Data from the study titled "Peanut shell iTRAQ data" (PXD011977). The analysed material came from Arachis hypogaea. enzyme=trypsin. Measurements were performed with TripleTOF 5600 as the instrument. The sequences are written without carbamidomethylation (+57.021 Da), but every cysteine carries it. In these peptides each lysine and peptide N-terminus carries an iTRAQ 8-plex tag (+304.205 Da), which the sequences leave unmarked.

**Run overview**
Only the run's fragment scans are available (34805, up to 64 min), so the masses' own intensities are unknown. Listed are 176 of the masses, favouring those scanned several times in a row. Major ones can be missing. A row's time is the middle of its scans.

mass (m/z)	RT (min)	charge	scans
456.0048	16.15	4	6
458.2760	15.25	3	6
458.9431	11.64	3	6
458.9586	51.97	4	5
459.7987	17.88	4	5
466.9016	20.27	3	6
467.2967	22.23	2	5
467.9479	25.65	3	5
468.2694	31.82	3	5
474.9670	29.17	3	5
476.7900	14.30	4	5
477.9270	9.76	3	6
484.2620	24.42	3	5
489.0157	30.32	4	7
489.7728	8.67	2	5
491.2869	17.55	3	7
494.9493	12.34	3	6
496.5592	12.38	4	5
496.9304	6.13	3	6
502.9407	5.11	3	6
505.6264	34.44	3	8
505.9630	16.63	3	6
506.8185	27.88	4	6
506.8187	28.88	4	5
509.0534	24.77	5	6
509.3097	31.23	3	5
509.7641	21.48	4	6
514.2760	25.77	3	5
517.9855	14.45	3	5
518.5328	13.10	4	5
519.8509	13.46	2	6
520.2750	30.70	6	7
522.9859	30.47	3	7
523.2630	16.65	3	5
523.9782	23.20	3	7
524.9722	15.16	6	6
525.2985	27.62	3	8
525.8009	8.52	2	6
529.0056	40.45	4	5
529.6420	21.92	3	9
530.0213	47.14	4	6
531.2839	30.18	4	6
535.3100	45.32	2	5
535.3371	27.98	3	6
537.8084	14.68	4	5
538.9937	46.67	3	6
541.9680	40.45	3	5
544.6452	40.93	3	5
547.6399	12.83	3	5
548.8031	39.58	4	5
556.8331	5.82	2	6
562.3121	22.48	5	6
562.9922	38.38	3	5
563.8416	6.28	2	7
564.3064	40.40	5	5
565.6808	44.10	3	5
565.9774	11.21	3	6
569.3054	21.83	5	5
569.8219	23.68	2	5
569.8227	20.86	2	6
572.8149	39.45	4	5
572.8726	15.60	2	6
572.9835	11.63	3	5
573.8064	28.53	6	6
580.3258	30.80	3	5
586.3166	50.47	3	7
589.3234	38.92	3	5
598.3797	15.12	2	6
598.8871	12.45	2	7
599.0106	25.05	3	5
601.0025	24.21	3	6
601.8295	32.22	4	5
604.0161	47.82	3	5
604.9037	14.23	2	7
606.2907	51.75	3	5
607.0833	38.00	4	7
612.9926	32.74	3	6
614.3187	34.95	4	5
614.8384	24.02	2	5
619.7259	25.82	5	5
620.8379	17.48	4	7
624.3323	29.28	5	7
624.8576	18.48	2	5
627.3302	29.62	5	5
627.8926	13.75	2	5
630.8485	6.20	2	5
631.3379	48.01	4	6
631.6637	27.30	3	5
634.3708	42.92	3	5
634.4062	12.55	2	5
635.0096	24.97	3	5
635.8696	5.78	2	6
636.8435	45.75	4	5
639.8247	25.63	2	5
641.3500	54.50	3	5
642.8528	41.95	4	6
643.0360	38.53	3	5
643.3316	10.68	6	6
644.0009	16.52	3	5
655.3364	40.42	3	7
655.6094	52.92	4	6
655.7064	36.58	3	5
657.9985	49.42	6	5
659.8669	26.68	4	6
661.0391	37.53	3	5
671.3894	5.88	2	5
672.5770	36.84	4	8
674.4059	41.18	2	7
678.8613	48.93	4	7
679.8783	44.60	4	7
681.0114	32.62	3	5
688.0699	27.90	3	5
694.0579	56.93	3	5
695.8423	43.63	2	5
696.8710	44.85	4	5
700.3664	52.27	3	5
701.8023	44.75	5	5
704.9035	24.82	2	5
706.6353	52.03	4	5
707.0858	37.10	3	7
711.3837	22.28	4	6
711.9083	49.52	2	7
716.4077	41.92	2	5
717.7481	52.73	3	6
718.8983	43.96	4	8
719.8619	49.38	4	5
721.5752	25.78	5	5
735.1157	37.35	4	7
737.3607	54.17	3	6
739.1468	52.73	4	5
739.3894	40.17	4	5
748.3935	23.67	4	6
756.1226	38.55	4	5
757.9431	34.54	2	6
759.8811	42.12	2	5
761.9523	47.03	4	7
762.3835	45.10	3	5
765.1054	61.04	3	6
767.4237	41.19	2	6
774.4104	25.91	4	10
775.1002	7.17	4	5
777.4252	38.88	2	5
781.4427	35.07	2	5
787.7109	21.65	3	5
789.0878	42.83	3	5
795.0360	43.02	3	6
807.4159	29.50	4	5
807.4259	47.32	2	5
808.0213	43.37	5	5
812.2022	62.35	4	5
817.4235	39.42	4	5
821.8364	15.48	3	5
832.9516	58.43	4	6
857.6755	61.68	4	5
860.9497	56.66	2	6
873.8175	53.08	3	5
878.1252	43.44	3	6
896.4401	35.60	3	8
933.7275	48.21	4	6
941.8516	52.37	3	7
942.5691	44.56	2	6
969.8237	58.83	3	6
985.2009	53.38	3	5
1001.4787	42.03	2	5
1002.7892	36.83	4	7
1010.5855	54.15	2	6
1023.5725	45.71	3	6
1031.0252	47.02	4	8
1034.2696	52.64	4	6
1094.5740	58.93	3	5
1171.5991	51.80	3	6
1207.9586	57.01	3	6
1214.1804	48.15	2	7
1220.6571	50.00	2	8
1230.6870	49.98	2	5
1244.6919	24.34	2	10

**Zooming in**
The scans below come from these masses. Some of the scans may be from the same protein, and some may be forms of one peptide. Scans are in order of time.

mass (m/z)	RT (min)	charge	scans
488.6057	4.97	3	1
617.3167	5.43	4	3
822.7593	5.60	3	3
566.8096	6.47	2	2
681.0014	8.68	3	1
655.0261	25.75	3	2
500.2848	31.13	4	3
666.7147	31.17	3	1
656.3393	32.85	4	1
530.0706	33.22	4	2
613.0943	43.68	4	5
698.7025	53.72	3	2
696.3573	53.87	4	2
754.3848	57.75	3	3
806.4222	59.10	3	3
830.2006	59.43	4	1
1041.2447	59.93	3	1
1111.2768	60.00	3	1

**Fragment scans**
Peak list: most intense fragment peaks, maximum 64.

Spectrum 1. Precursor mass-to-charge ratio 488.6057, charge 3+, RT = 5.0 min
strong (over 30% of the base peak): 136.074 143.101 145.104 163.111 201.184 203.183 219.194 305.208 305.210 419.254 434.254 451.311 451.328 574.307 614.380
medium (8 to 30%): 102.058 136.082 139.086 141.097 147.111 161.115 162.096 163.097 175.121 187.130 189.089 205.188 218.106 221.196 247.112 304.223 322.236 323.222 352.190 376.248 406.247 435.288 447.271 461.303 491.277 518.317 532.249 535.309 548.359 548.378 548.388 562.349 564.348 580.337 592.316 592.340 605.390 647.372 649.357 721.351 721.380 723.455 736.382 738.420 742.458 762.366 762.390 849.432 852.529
ID: NVEDPGPK (prob. 0.90)
Protein: Intron-binding protein aquarius (Ahy_B02g059565, A0A445AGU3)
Peak identities:
451.31 y1
419.25 b1
305.21 whole tag
548.38 y2
518.32 b2
762.39 b4
647.37 b3
605.39 y3

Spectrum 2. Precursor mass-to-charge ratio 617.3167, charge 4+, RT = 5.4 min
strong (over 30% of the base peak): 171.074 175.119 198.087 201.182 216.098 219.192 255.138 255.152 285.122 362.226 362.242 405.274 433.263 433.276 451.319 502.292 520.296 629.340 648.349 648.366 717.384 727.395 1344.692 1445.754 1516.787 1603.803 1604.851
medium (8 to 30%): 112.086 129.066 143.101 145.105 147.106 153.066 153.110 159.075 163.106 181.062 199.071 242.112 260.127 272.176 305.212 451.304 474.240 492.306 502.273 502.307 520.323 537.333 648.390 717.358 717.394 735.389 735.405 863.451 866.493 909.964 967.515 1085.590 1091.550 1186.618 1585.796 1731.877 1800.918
ID: GASQSQSATSATTTRPGVMAPR (prob. 0.99)
Protein: MLO-like protein (MLO, A0A444Y7V0)
Peak identities:
727.40 y7
1445.75 y14
1603.80 y16
520.30 b3
405.27 a2
433.28 b2
1516.79 y15
629.34 y12^2+
1344.69 y13
216.10 internal-SQ
502.29 b3-H2O
198.09 internal-SQ-H2O
648.37 b4
717.38 b5-H2O
175.12 y1
1186.62 y11
1585.80 y16-H2O
1085.59 y10
1731.88 y17
492.31 a3
305.21 whole tag
1800.92 y18-H2O
159.08 internal-AS
967.52 y9-NH3
112.09 imm(R-NH3)
863.45 b6
272.18 y2
909.96 y18^2+
735.39 b5
474.24 y4

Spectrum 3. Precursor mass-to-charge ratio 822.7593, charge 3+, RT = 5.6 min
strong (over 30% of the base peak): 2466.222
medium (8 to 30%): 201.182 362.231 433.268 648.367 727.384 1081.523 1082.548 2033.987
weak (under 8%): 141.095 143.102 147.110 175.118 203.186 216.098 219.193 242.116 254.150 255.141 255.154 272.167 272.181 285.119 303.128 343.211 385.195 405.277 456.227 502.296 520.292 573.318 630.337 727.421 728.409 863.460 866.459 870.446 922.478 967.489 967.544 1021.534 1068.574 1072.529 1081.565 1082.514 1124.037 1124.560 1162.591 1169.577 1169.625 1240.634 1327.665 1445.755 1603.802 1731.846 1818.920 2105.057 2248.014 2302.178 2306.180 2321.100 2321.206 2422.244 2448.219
The same neutral mass as scan 2, in a different charge state and at about the same time. The peaks in common include that scan's b2, b4, b6, y1, y7, y14 and y16.
ID: GASQSQSATSATTTRPGVMAPR (prob. 0.99)
Protein: MLO-like protein (MLO, A0A444Y7V0)
Peak identities:
727.38 y7
362.23 b1
2033.99 y20
648.37 b4
433.27 b2
255.14 y2-NH3
1068.57 y10-NH3
405.28 a2
1818.92 y18
2105.06 y21
866.46 y17^2+
1327.67 y13-NH3
630.34 y6
1603.80 y16
1240.63 y12-NH3
175.12 y1
456.23 internal-PGVMA
303.13 internal-SQS
1169.63 y11-NH3
272.17 y2
343.21 y3
1021.53 b8
870.45 b15^2+
502.30 b3-H2O
285.12 internal-SQS-H2O
1445.76 y14
573.32 y5
863.46 b6
254.15 internal-PGV

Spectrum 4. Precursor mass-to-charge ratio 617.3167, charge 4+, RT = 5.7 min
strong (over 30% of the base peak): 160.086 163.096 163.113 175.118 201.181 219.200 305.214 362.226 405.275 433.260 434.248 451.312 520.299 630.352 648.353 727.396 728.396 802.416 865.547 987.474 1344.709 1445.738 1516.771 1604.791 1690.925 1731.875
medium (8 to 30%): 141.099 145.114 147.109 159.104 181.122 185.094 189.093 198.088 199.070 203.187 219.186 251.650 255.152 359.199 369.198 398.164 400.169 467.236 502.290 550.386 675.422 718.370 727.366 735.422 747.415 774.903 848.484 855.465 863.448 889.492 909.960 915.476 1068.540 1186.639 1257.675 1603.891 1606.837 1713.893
Same precursor as scan 2 and at about the same time. Shared peaks include scan 2's y1, y7, y11, y13, y14, y15, y17 and y18^2+.
ID: GASQSQSATSATTTRPGVMAPR (prob. 0.99)
Protein: MLO-like protein (MLO, A0A444Y7V0)
Peak identities:
1344.71 y13
1445.74 y14
1516.77 y15
405.28 a2
520.30 b3
305.21 whole tag
727.40 y7
175.12 y1
1731.88 y17
630.35 b4-H2O
648.35 b4
802.42 y16^2+
863.45 b6
1257.68 y12
718.37 b5-NH3
502.29 b3-H2O
1186.64 y11
909.96 y18^2+
1713.89 y17-H2O

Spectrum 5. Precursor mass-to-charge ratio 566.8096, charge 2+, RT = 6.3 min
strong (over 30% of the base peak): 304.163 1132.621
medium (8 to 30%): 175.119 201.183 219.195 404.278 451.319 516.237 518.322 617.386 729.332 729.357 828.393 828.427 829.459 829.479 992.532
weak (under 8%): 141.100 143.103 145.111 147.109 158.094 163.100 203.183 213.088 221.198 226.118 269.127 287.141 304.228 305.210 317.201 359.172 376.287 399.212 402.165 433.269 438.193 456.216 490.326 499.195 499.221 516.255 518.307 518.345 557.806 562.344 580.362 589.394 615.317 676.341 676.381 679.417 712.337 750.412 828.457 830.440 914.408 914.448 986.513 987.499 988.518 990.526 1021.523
ID: VNVPDER (prob. 0.95)
Protein: Obg-like ATPase 1 (Ahy_B04g069871, A0A444ZDX5)
Peak identities:
1132.62 precursor
304.16 y2
175.12 y1
829.48 b5
404.28 b1
617.39 b3
729.36 y6
518.32 b2
516.24 y4
305.21 whole tag
499.22 y4-NH3
376.29 a1
158.09 y1-NH3
490.33 a2
589.39 a3
557.81 precursor-H2O^2+
615.32 y5
402.17 y3-NH3
712.34 y6-NH3

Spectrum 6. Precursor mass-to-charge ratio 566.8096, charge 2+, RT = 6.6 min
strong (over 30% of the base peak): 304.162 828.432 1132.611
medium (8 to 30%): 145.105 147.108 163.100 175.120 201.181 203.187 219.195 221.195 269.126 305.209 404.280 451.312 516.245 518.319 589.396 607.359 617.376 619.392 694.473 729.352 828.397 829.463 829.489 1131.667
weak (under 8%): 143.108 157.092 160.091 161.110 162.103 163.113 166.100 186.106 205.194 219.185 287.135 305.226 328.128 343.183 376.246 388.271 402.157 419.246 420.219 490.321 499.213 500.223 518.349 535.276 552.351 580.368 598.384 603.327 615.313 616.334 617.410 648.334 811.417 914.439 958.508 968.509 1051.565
Same precursor as scan 5 and at about the same time. Shared peaks include scan 5's b1, b2, b5, y1, y2, y4, y5 and y6.
ID: VNVPDER (prob. 0.95)
Protein: Obg-like ATPase 1 (Ahy_B04g069871, A0A444ZDX5)
Peak identities:
304.16 y2
175.12 y1
729.35 y6
829.46 b5
404.28 b1
518.32 b2
516.25 y4
589.40 a3
490.32 a2
287.14 y2-NH3
958.51 b6
499.21 y4-NH3
615.31 y5
402.16 y3-NH3

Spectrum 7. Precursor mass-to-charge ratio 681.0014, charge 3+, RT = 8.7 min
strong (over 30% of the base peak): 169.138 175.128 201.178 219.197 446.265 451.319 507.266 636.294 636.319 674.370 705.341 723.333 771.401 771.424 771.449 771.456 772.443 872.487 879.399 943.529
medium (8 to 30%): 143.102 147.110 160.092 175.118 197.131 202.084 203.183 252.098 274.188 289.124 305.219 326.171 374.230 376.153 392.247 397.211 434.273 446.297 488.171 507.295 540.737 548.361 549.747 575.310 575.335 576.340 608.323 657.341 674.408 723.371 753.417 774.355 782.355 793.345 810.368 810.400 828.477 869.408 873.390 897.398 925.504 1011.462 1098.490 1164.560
ID: SDESSSNSATPVEASIR (prob. 0.99)
Protein: Uncharacterized protein (Ahy_A09g042160, A0A445BF05)
Peak identities:
771.42 y7
507.27 b2
872.49 y8
723.33 b4
705.34 b4-H2O
636.32 b3
879.40 b6-H2O
446.27 y4
674.37 y6
943.53 y9
1098.49 b8
575.31 y5
869.41 a6
175.12 y1
1011.46 b7
810.37 b5
753.42 y7-H2O
897.40 b6
608.32 a3
657.34 y6-NH3
326.17 internal-PVE
392.25 b1
925.50 y9-H2O

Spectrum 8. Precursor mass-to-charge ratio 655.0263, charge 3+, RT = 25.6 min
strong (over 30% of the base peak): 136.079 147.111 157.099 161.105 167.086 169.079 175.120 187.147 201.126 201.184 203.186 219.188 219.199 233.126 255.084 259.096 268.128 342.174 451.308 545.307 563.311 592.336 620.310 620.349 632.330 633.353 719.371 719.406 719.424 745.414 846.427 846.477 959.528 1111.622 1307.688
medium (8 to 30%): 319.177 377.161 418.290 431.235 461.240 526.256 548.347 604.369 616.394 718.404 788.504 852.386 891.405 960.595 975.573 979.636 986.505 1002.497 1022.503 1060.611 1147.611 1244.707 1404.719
ID: SGGGGVPSTITLSEIQR (prob. 0.98)
Protein: a variant or close relative of Intron-binding protein aquarius (Ahy_B02g059565, A0A445AGU3)
Peak identities:
846.48 y7
175.12 y1
632.33 y5
545.31 y4
563.31 b4
719.41 b6
745.41 y6
986.51 b9-H2O
1060.61 y9
1147.61 y10
1244.71 y11

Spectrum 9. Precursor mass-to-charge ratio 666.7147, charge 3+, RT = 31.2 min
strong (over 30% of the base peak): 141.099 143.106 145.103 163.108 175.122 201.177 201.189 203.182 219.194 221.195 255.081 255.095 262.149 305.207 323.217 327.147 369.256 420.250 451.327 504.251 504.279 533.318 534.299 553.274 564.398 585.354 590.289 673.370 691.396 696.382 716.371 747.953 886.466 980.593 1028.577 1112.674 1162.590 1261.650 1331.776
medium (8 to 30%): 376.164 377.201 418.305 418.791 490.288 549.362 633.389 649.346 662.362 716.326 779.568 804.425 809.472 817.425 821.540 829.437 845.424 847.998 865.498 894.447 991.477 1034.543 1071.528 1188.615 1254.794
ID: KVEFGLPDLESR (prob. 0.99)
Protein: AAA+ ATPase domain-containing protein (Ahy_B02g057759, A0A445ACR5)
Peak identities:
504.28 y4
262.15 y2
1162.59 y10
1112.67 b4
585.35 b5^2+
369.26 b1^2+
747.95 b8^2+
175.12 y1
886.47 y8
1261.65 y11
716.37 y6
633.39 b6-NH3^2+
829.44 y7
418.79 b2^2+

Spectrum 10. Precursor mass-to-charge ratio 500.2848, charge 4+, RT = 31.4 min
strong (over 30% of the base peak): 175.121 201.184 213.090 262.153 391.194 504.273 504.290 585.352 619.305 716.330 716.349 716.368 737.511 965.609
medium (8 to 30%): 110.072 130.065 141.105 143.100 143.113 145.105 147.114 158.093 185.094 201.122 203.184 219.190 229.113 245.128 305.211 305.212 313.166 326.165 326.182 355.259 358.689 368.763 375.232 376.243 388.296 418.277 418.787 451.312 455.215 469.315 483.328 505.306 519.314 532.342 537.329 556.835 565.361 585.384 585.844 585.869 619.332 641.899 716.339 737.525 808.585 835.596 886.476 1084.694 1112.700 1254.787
Same neutral mass as scan 9, at another charge and at about the same time. Shared peaks include scan 9's b2^2+, b5^2+, y1, y2, y4 and y8.
ID: KVEFGLPDLESR (prob. 0.99)
Protein: AAA+ ATPase domain-containing protein (Ahy_B02g057759, A0A445ACR5)
Peak identities:
737.51 b1
619.31 y5
585.35 b5^2+
504.27 y4
716.35 y6
965.61 b3
262.15 y2
175.12 y1
391.19 y3
158.09 y1-NH3
808.59 a2
245.13 y2-NH3
418.79 b2^2+
1112.70 b4
305.21 whole tag
1084.69 a4
358.69 y6^2+
641.90 b6^2+
886.48 y8
455.22 internal-PDLE

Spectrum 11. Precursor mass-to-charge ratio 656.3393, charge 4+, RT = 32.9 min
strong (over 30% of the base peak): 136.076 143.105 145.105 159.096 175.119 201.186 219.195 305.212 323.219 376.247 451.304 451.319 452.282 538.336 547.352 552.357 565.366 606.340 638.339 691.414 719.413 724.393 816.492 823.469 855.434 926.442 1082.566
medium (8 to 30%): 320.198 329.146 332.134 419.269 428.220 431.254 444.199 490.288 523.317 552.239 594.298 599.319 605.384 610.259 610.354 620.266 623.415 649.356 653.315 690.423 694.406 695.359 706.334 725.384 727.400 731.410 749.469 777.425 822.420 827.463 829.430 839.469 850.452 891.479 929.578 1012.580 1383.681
ID: AFSNMAVGYNNVDVNVATK (prob. 0.98)
Protein: glycerate dehydrogenase (DS421_19g670680, A0A6B9VGE8)
Peak identities:
136.08 imm(Y)
451.32 y1
724.39 b4
305.21 whole tag
855.43 b5
376.25 b1
552.36 y2
1082.57 b8
623.42 y3
610.35 b3
329.15 internal-NVD
523.32 b2
605.38 y3-H2O

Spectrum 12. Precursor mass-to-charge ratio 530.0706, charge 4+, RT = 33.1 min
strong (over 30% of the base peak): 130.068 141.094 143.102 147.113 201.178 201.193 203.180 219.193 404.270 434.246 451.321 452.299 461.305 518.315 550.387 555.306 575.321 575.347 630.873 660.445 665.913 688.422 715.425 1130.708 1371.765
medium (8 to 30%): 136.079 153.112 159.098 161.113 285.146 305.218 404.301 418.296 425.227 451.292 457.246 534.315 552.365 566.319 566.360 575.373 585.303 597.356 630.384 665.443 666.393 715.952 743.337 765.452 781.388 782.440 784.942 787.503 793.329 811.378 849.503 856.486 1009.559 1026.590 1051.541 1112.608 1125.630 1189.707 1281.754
ID: VGGGLVAELRDPVVK (prob. 0.99)
Protein: Import inner membrane translocase subunit (Ahy_A10g048863, A0A445B616)
Peak identities:
688.42 b5
451.32 y1
575.35 b4
665.91 y9^2+
550.39 y2
1371.77 b11
518.32 b3
461.31 b2
1130.71 y7
715.43 y10^2+
630.38 y8^2+
787.50 b6

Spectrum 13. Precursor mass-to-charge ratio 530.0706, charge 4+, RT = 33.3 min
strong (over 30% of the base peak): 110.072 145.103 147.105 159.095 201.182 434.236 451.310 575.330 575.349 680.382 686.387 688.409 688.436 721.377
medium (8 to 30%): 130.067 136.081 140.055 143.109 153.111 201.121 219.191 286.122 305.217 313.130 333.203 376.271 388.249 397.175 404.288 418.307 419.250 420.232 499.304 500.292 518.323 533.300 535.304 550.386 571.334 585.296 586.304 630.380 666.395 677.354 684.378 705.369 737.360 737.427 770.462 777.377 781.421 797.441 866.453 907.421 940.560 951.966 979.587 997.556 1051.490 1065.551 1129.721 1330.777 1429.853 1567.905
Same precursor as scan 12 and at about the same time. Shared peaks include that scan's b3, b4, b5, y1, y2 and y8^2+.
ID: VGGGLVAELRDPVVK (prob. 0.99)
Protein: Import inner membrane translocase subunit (Ahy_A10g048863, A0A445B616)
Peak identities:
451.31 y1
575.35 b4
688.44 b5
686.39 b11^2+
1330.78 y9
404.29 b1
550.39 y2
518.32 b3
630.38 y8^2+
1567.91 b13
1429.85 y10

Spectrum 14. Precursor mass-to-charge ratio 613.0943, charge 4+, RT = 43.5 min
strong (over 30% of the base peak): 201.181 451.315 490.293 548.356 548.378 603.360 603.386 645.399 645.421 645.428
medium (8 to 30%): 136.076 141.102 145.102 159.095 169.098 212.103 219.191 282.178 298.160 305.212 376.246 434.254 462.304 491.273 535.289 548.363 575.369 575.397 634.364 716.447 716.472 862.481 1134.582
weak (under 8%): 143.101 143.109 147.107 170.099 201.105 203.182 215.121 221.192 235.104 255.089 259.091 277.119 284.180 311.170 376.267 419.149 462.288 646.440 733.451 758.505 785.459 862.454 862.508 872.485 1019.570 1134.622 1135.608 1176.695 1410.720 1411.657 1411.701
ID: ANLLSSEDFEPALIPPK (prob. 0.75)
Peak identities:
490.29 b2
451.32 y1
548.38 y2
603.39 b3
645.42 y3
376.25 b1
305.21 whole tag
1134.58 b8
462.30 a2
716.47 b4
1019.57 b7
758.51 y4
1410.72 b10

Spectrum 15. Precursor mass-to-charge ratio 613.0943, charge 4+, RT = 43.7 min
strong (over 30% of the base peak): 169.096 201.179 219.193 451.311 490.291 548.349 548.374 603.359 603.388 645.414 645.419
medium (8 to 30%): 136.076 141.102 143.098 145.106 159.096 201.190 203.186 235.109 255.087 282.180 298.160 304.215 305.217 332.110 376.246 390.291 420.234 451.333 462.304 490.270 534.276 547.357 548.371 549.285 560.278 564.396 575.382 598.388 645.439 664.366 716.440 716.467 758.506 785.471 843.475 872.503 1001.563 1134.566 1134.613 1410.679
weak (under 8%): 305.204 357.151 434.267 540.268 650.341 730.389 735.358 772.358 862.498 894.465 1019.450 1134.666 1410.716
ID: ANLLSSEDFEPALIPPK (prob. 0.75)
Peak identities:
490.29 b2
451.31 y1
603.39 b3
645.42 y3
575.38 a3
376.25 b1
716.47 b4
548.37 y2
282.18 internal-PAL
872.50 b6-H2O
1134.61 b8
332.11 internal-SED
785.47 b5-H2O
1001.56 b7-H2O
462.30 a2
758.51 y4
1410.72 b10

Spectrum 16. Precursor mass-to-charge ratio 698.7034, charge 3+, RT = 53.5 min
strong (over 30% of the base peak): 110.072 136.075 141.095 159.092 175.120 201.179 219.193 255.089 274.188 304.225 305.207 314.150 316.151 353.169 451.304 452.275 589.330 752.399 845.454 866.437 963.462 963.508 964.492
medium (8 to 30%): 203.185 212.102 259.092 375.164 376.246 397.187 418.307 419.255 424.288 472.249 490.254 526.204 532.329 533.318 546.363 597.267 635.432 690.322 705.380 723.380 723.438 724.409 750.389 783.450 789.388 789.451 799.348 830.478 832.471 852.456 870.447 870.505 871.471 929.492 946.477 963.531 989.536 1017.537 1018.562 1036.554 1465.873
ID: FPSSFFIPNYVSEVR isolated at M+1 (prob. 0.98)
Protein: Mannosyltransferase (Ahy_A03g014772, A0A445DYV0)
Peak identities:
452.28 b1
175.12 y1
136.08 imm(Y)
752.40 y6
866.44 y7
316.15 internal-VSE
274.19 y2
589.33 y5
963.51 y8
705.38 b4-H2O
424.29 a1
852.46 b5-H2O
1017.54 b6
375.16 internal-PNY
472.25 y4-H2O
490.25 y4
946.48 y8-NH3
989.54 a6

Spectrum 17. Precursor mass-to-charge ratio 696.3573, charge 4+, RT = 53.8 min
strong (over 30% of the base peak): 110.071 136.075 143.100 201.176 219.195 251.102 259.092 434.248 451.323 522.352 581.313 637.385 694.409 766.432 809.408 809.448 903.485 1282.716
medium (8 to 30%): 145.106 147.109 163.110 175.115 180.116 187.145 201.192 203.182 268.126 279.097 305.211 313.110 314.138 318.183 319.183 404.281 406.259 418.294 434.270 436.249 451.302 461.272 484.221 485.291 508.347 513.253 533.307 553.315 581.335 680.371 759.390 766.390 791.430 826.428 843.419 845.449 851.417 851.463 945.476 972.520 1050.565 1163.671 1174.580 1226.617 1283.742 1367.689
ID: EFLDYNDTIGFIFHEDAK (prob. 0.99)
Protein: Eukaryotic translation initiation factor 4E-1 (eIF4E, K0P2S0)
Peak identities:
136.08 imm(Y)
434.25 b1
903.49 y5
809.45 b4
581.31 b2
522.35 y2
766.43 y4
110.07 imm(H)
694.41 b3
451.32 y1
637.39 y3
305.21 whole tag
791.43 y11^2+
318.18 internal-IGF
1050.57 y6
406.26 a1

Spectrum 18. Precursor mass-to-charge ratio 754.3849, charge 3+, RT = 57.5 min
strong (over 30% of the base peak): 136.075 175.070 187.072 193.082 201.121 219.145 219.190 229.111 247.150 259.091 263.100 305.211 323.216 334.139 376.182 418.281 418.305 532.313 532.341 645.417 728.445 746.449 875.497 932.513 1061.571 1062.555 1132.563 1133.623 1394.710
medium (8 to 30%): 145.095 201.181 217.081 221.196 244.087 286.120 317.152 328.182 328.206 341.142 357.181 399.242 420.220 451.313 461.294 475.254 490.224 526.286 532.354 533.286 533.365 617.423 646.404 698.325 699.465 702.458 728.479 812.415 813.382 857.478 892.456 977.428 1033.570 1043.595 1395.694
ID: not identified

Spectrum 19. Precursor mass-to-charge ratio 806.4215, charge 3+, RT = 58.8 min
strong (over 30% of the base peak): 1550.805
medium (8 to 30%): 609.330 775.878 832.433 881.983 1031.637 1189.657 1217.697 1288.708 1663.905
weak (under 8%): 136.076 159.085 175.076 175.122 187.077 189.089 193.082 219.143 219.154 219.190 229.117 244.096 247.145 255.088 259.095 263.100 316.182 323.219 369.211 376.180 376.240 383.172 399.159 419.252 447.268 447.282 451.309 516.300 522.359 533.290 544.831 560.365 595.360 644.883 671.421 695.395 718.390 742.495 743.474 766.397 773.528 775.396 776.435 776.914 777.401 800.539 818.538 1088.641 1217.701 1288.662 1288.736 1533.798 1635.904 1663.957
ID: unknown

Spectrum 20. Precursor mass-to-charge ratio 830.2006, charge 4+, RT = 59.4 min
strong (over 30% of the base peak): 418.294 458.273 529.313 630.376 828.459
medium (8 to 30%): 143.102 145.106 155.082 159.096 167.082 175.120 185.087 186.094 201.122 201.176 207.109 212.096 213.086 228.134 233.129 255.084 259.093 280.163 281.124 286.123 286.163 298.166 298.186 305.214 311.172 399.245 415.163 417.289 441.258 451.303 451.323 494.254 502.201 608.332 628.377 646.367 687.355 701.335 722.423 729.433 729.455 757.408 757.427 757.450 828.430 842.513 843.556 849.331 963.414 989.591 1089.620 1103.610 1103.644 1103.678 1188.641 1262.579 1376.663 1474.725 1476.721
ID: IPDVLFNPSLVQTIPGMESFAEVAPSVR (prob. 0.90)
Protein: Actin-related protein 4 (Ahy_B09g095325, A0A444XDK0)
Peak identities:
418.29 b1
458.27 y4
529.31 y5
630.38 b3
828.46 y8
842.51 b5
729.46 b4
989.59 b6
628.38 y6
1476.72 y14
415.16 internal-PGME
175.12 y1
757.43 y7
1103.64 b7
286.12 internal-PGM
502.20 internal-PGMES
305.21 whole tag

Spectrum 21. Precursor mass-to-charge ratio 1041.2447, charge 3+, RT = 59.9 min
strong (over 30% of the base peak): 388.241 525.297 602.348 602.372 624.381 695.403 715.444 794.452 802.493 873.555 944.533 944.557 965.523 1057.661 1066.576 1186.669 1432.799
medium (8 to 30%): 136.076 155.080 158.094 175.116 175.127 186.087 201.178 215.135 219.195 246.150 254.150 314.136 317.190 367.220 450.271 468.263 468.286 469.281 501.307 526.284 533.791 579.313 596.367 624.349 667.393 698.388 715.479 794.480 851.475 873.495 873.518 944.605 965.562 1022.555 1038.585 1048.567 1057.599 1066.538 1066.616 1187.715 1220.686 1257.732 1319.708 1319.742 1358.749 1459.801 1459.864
ID: YGVAVGNTPGVLTETTAELAASLTLAAAR (prob. 0.99)
Protein: glycerate dehydrogenase (DS421_19g670680, A0A6B9VGE8)
Peak identities:
695.40 b4
1066.58 b8
802.49 y8
944.56 y10
965.52 b7
1186.67 y12
602.37 y6
715.44 y7
1432.80 b12
525.30 b2
794.48 b5
873.52 y9
1257.73 y13
155.08 internal-PG
317.19 y3
1048.57 b8-H2O
596.37 a3
136.08 imm(Y)
254.15 internal-PGV
158.09 y1-NH3
501.31 y5
1038.59 a8
1319.74 b11
1358.75 y14
175.12 y1
1459.80 y15

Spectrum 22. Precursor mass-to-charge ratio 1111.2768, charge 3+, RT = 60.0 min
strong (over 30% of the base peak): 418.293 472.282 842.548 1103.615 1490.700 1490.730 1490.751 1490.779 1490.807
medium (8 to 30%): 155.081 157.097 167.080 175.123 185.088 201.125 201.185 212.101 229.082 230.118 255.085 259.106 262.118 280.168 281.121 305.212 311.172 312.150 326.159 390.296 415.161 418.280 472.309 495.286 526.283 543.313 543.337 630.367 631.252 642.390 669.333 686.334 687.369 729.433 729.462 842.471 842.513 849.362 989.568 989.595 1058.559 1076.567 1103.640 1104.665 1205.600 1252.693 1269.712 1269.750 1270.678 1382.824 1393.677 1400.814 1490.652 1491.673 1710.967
ID: IPDVLFNPSLVQTIPGMESFAEVAPSIR (prob. 0.99)
Protein: a variant or close relative of Actin-related protein 4 (Ahy_B09g095325, A0A444XDK0)
Peak identities:
418.29 b1
1490.73 y14
472.28 y4
305.21 whole tag
1076.57 y10
1103.64 b7
842.47 y8
1269.71 b9-H2O
543.31 y5
1400.81 b10
842.51 b5
989.60 b6
1393.68 y13
630.37 b3
415.16 internal-PGME
642.39 y6
729.43 b4
1205.60 y11
390.30 a1
1710.97 b13-H2O
1270.68 b9-NH3
1058.56 y10-H2O
1382.82 b10-H2O

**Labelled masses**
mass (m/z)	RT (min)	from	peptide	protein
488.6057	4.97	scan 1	NVEDPGPK	Intron-binding protein aquarius (A0A445AGU3)
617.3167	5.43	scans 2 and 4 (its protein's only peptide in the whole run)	GASQSQSATSATTTRPGVMAPR	MLO (rests on one peptide)
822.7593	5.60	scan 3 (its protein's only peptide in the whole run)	GASQSQSATSATTTRPGVMAPR	MLO (rests on one peptide)
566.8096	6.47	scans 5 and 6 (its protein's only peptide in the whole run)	VNVPDER	Obg-like ATPase 1 (A0A444ZDX5) (rests on one peptide)
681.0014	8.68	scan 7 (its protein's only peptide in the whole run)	SDESSSNSATPVEASIR	Uncharacterized protein (A0A445BF05) (rests on one peptide)
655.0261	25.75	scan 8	SGGGGVPSTITLSEIQR	a variant or close relative of Intron-binding protein aquarius (A0A445AGU3)
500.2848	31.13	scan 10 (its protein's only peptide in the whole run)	KVEFGLPDLESR	AAA+ ATPase domain-containing protein (A0A445ACR5) (rests on one peptide)
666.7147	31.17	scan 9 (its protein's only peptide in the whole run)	KVEFGLPDLESR	AAA+ ATPase domain-containing protein (A0A445ACR5) (rests on one peptide)
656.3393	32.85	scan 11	AFSNMAVGYNNVDVNVATK	glycerate dehydrogenase (A0A6B9VGE8)
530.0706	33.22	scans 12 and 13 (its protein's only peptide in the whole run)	VGGGLVAELRDPVVK	Import inner membrane translocase subunit (A0A445B616) (rests on one peptide)
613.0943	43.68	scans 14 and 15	ANLLSSEDFEPALIPPK (uncertain)	-
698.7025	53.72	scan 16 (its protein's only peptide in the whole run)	FPSSFFIPNYVSEVR isolated at M+1	Mannosyltransferase (A0A445DYV0) (rests on one peptide)
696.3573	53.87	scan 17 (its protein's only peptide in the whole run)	EFLDYNDTIGFIFHEDAK	eIF4E (rests on one peptide)
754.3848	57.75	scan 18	unknown	-
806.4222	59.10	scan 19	unknown	-
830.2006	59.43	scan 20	IPDVLFNPSLVQTIPGMESFAEVAPSVR	Actin-related protein 4 (A0A444XDK0)
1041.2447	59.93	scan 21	YGVAVGNTPGVLTETTAELAASLTLAAAR	glycerate dehydrogenase (A0A6B9VGE8)
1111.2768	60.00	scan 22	IPDVLFNPSLVQTIPGMESFAEVAPSIR	a variant or close relative of Actin-related protein 4 (A0A444XDK0)

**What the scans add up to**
- Scans 1 and 8: 2 peptides of Intron-binding protein aquarius (Ahy_B02g059565, A0A445AGU3) or of its close relatives.
- Scans 11 and 21: 2 peptides of glycerate dehydrogenase (DS421_19g670680, A0A6B9VGE8). These scans cover residues 491-538 of its 788 residues.
- Scans 20 and 22: 2 peptides of Actin-related protein 4 (Ahy_B09g095325, A0A444XDK0) or of its close relatives.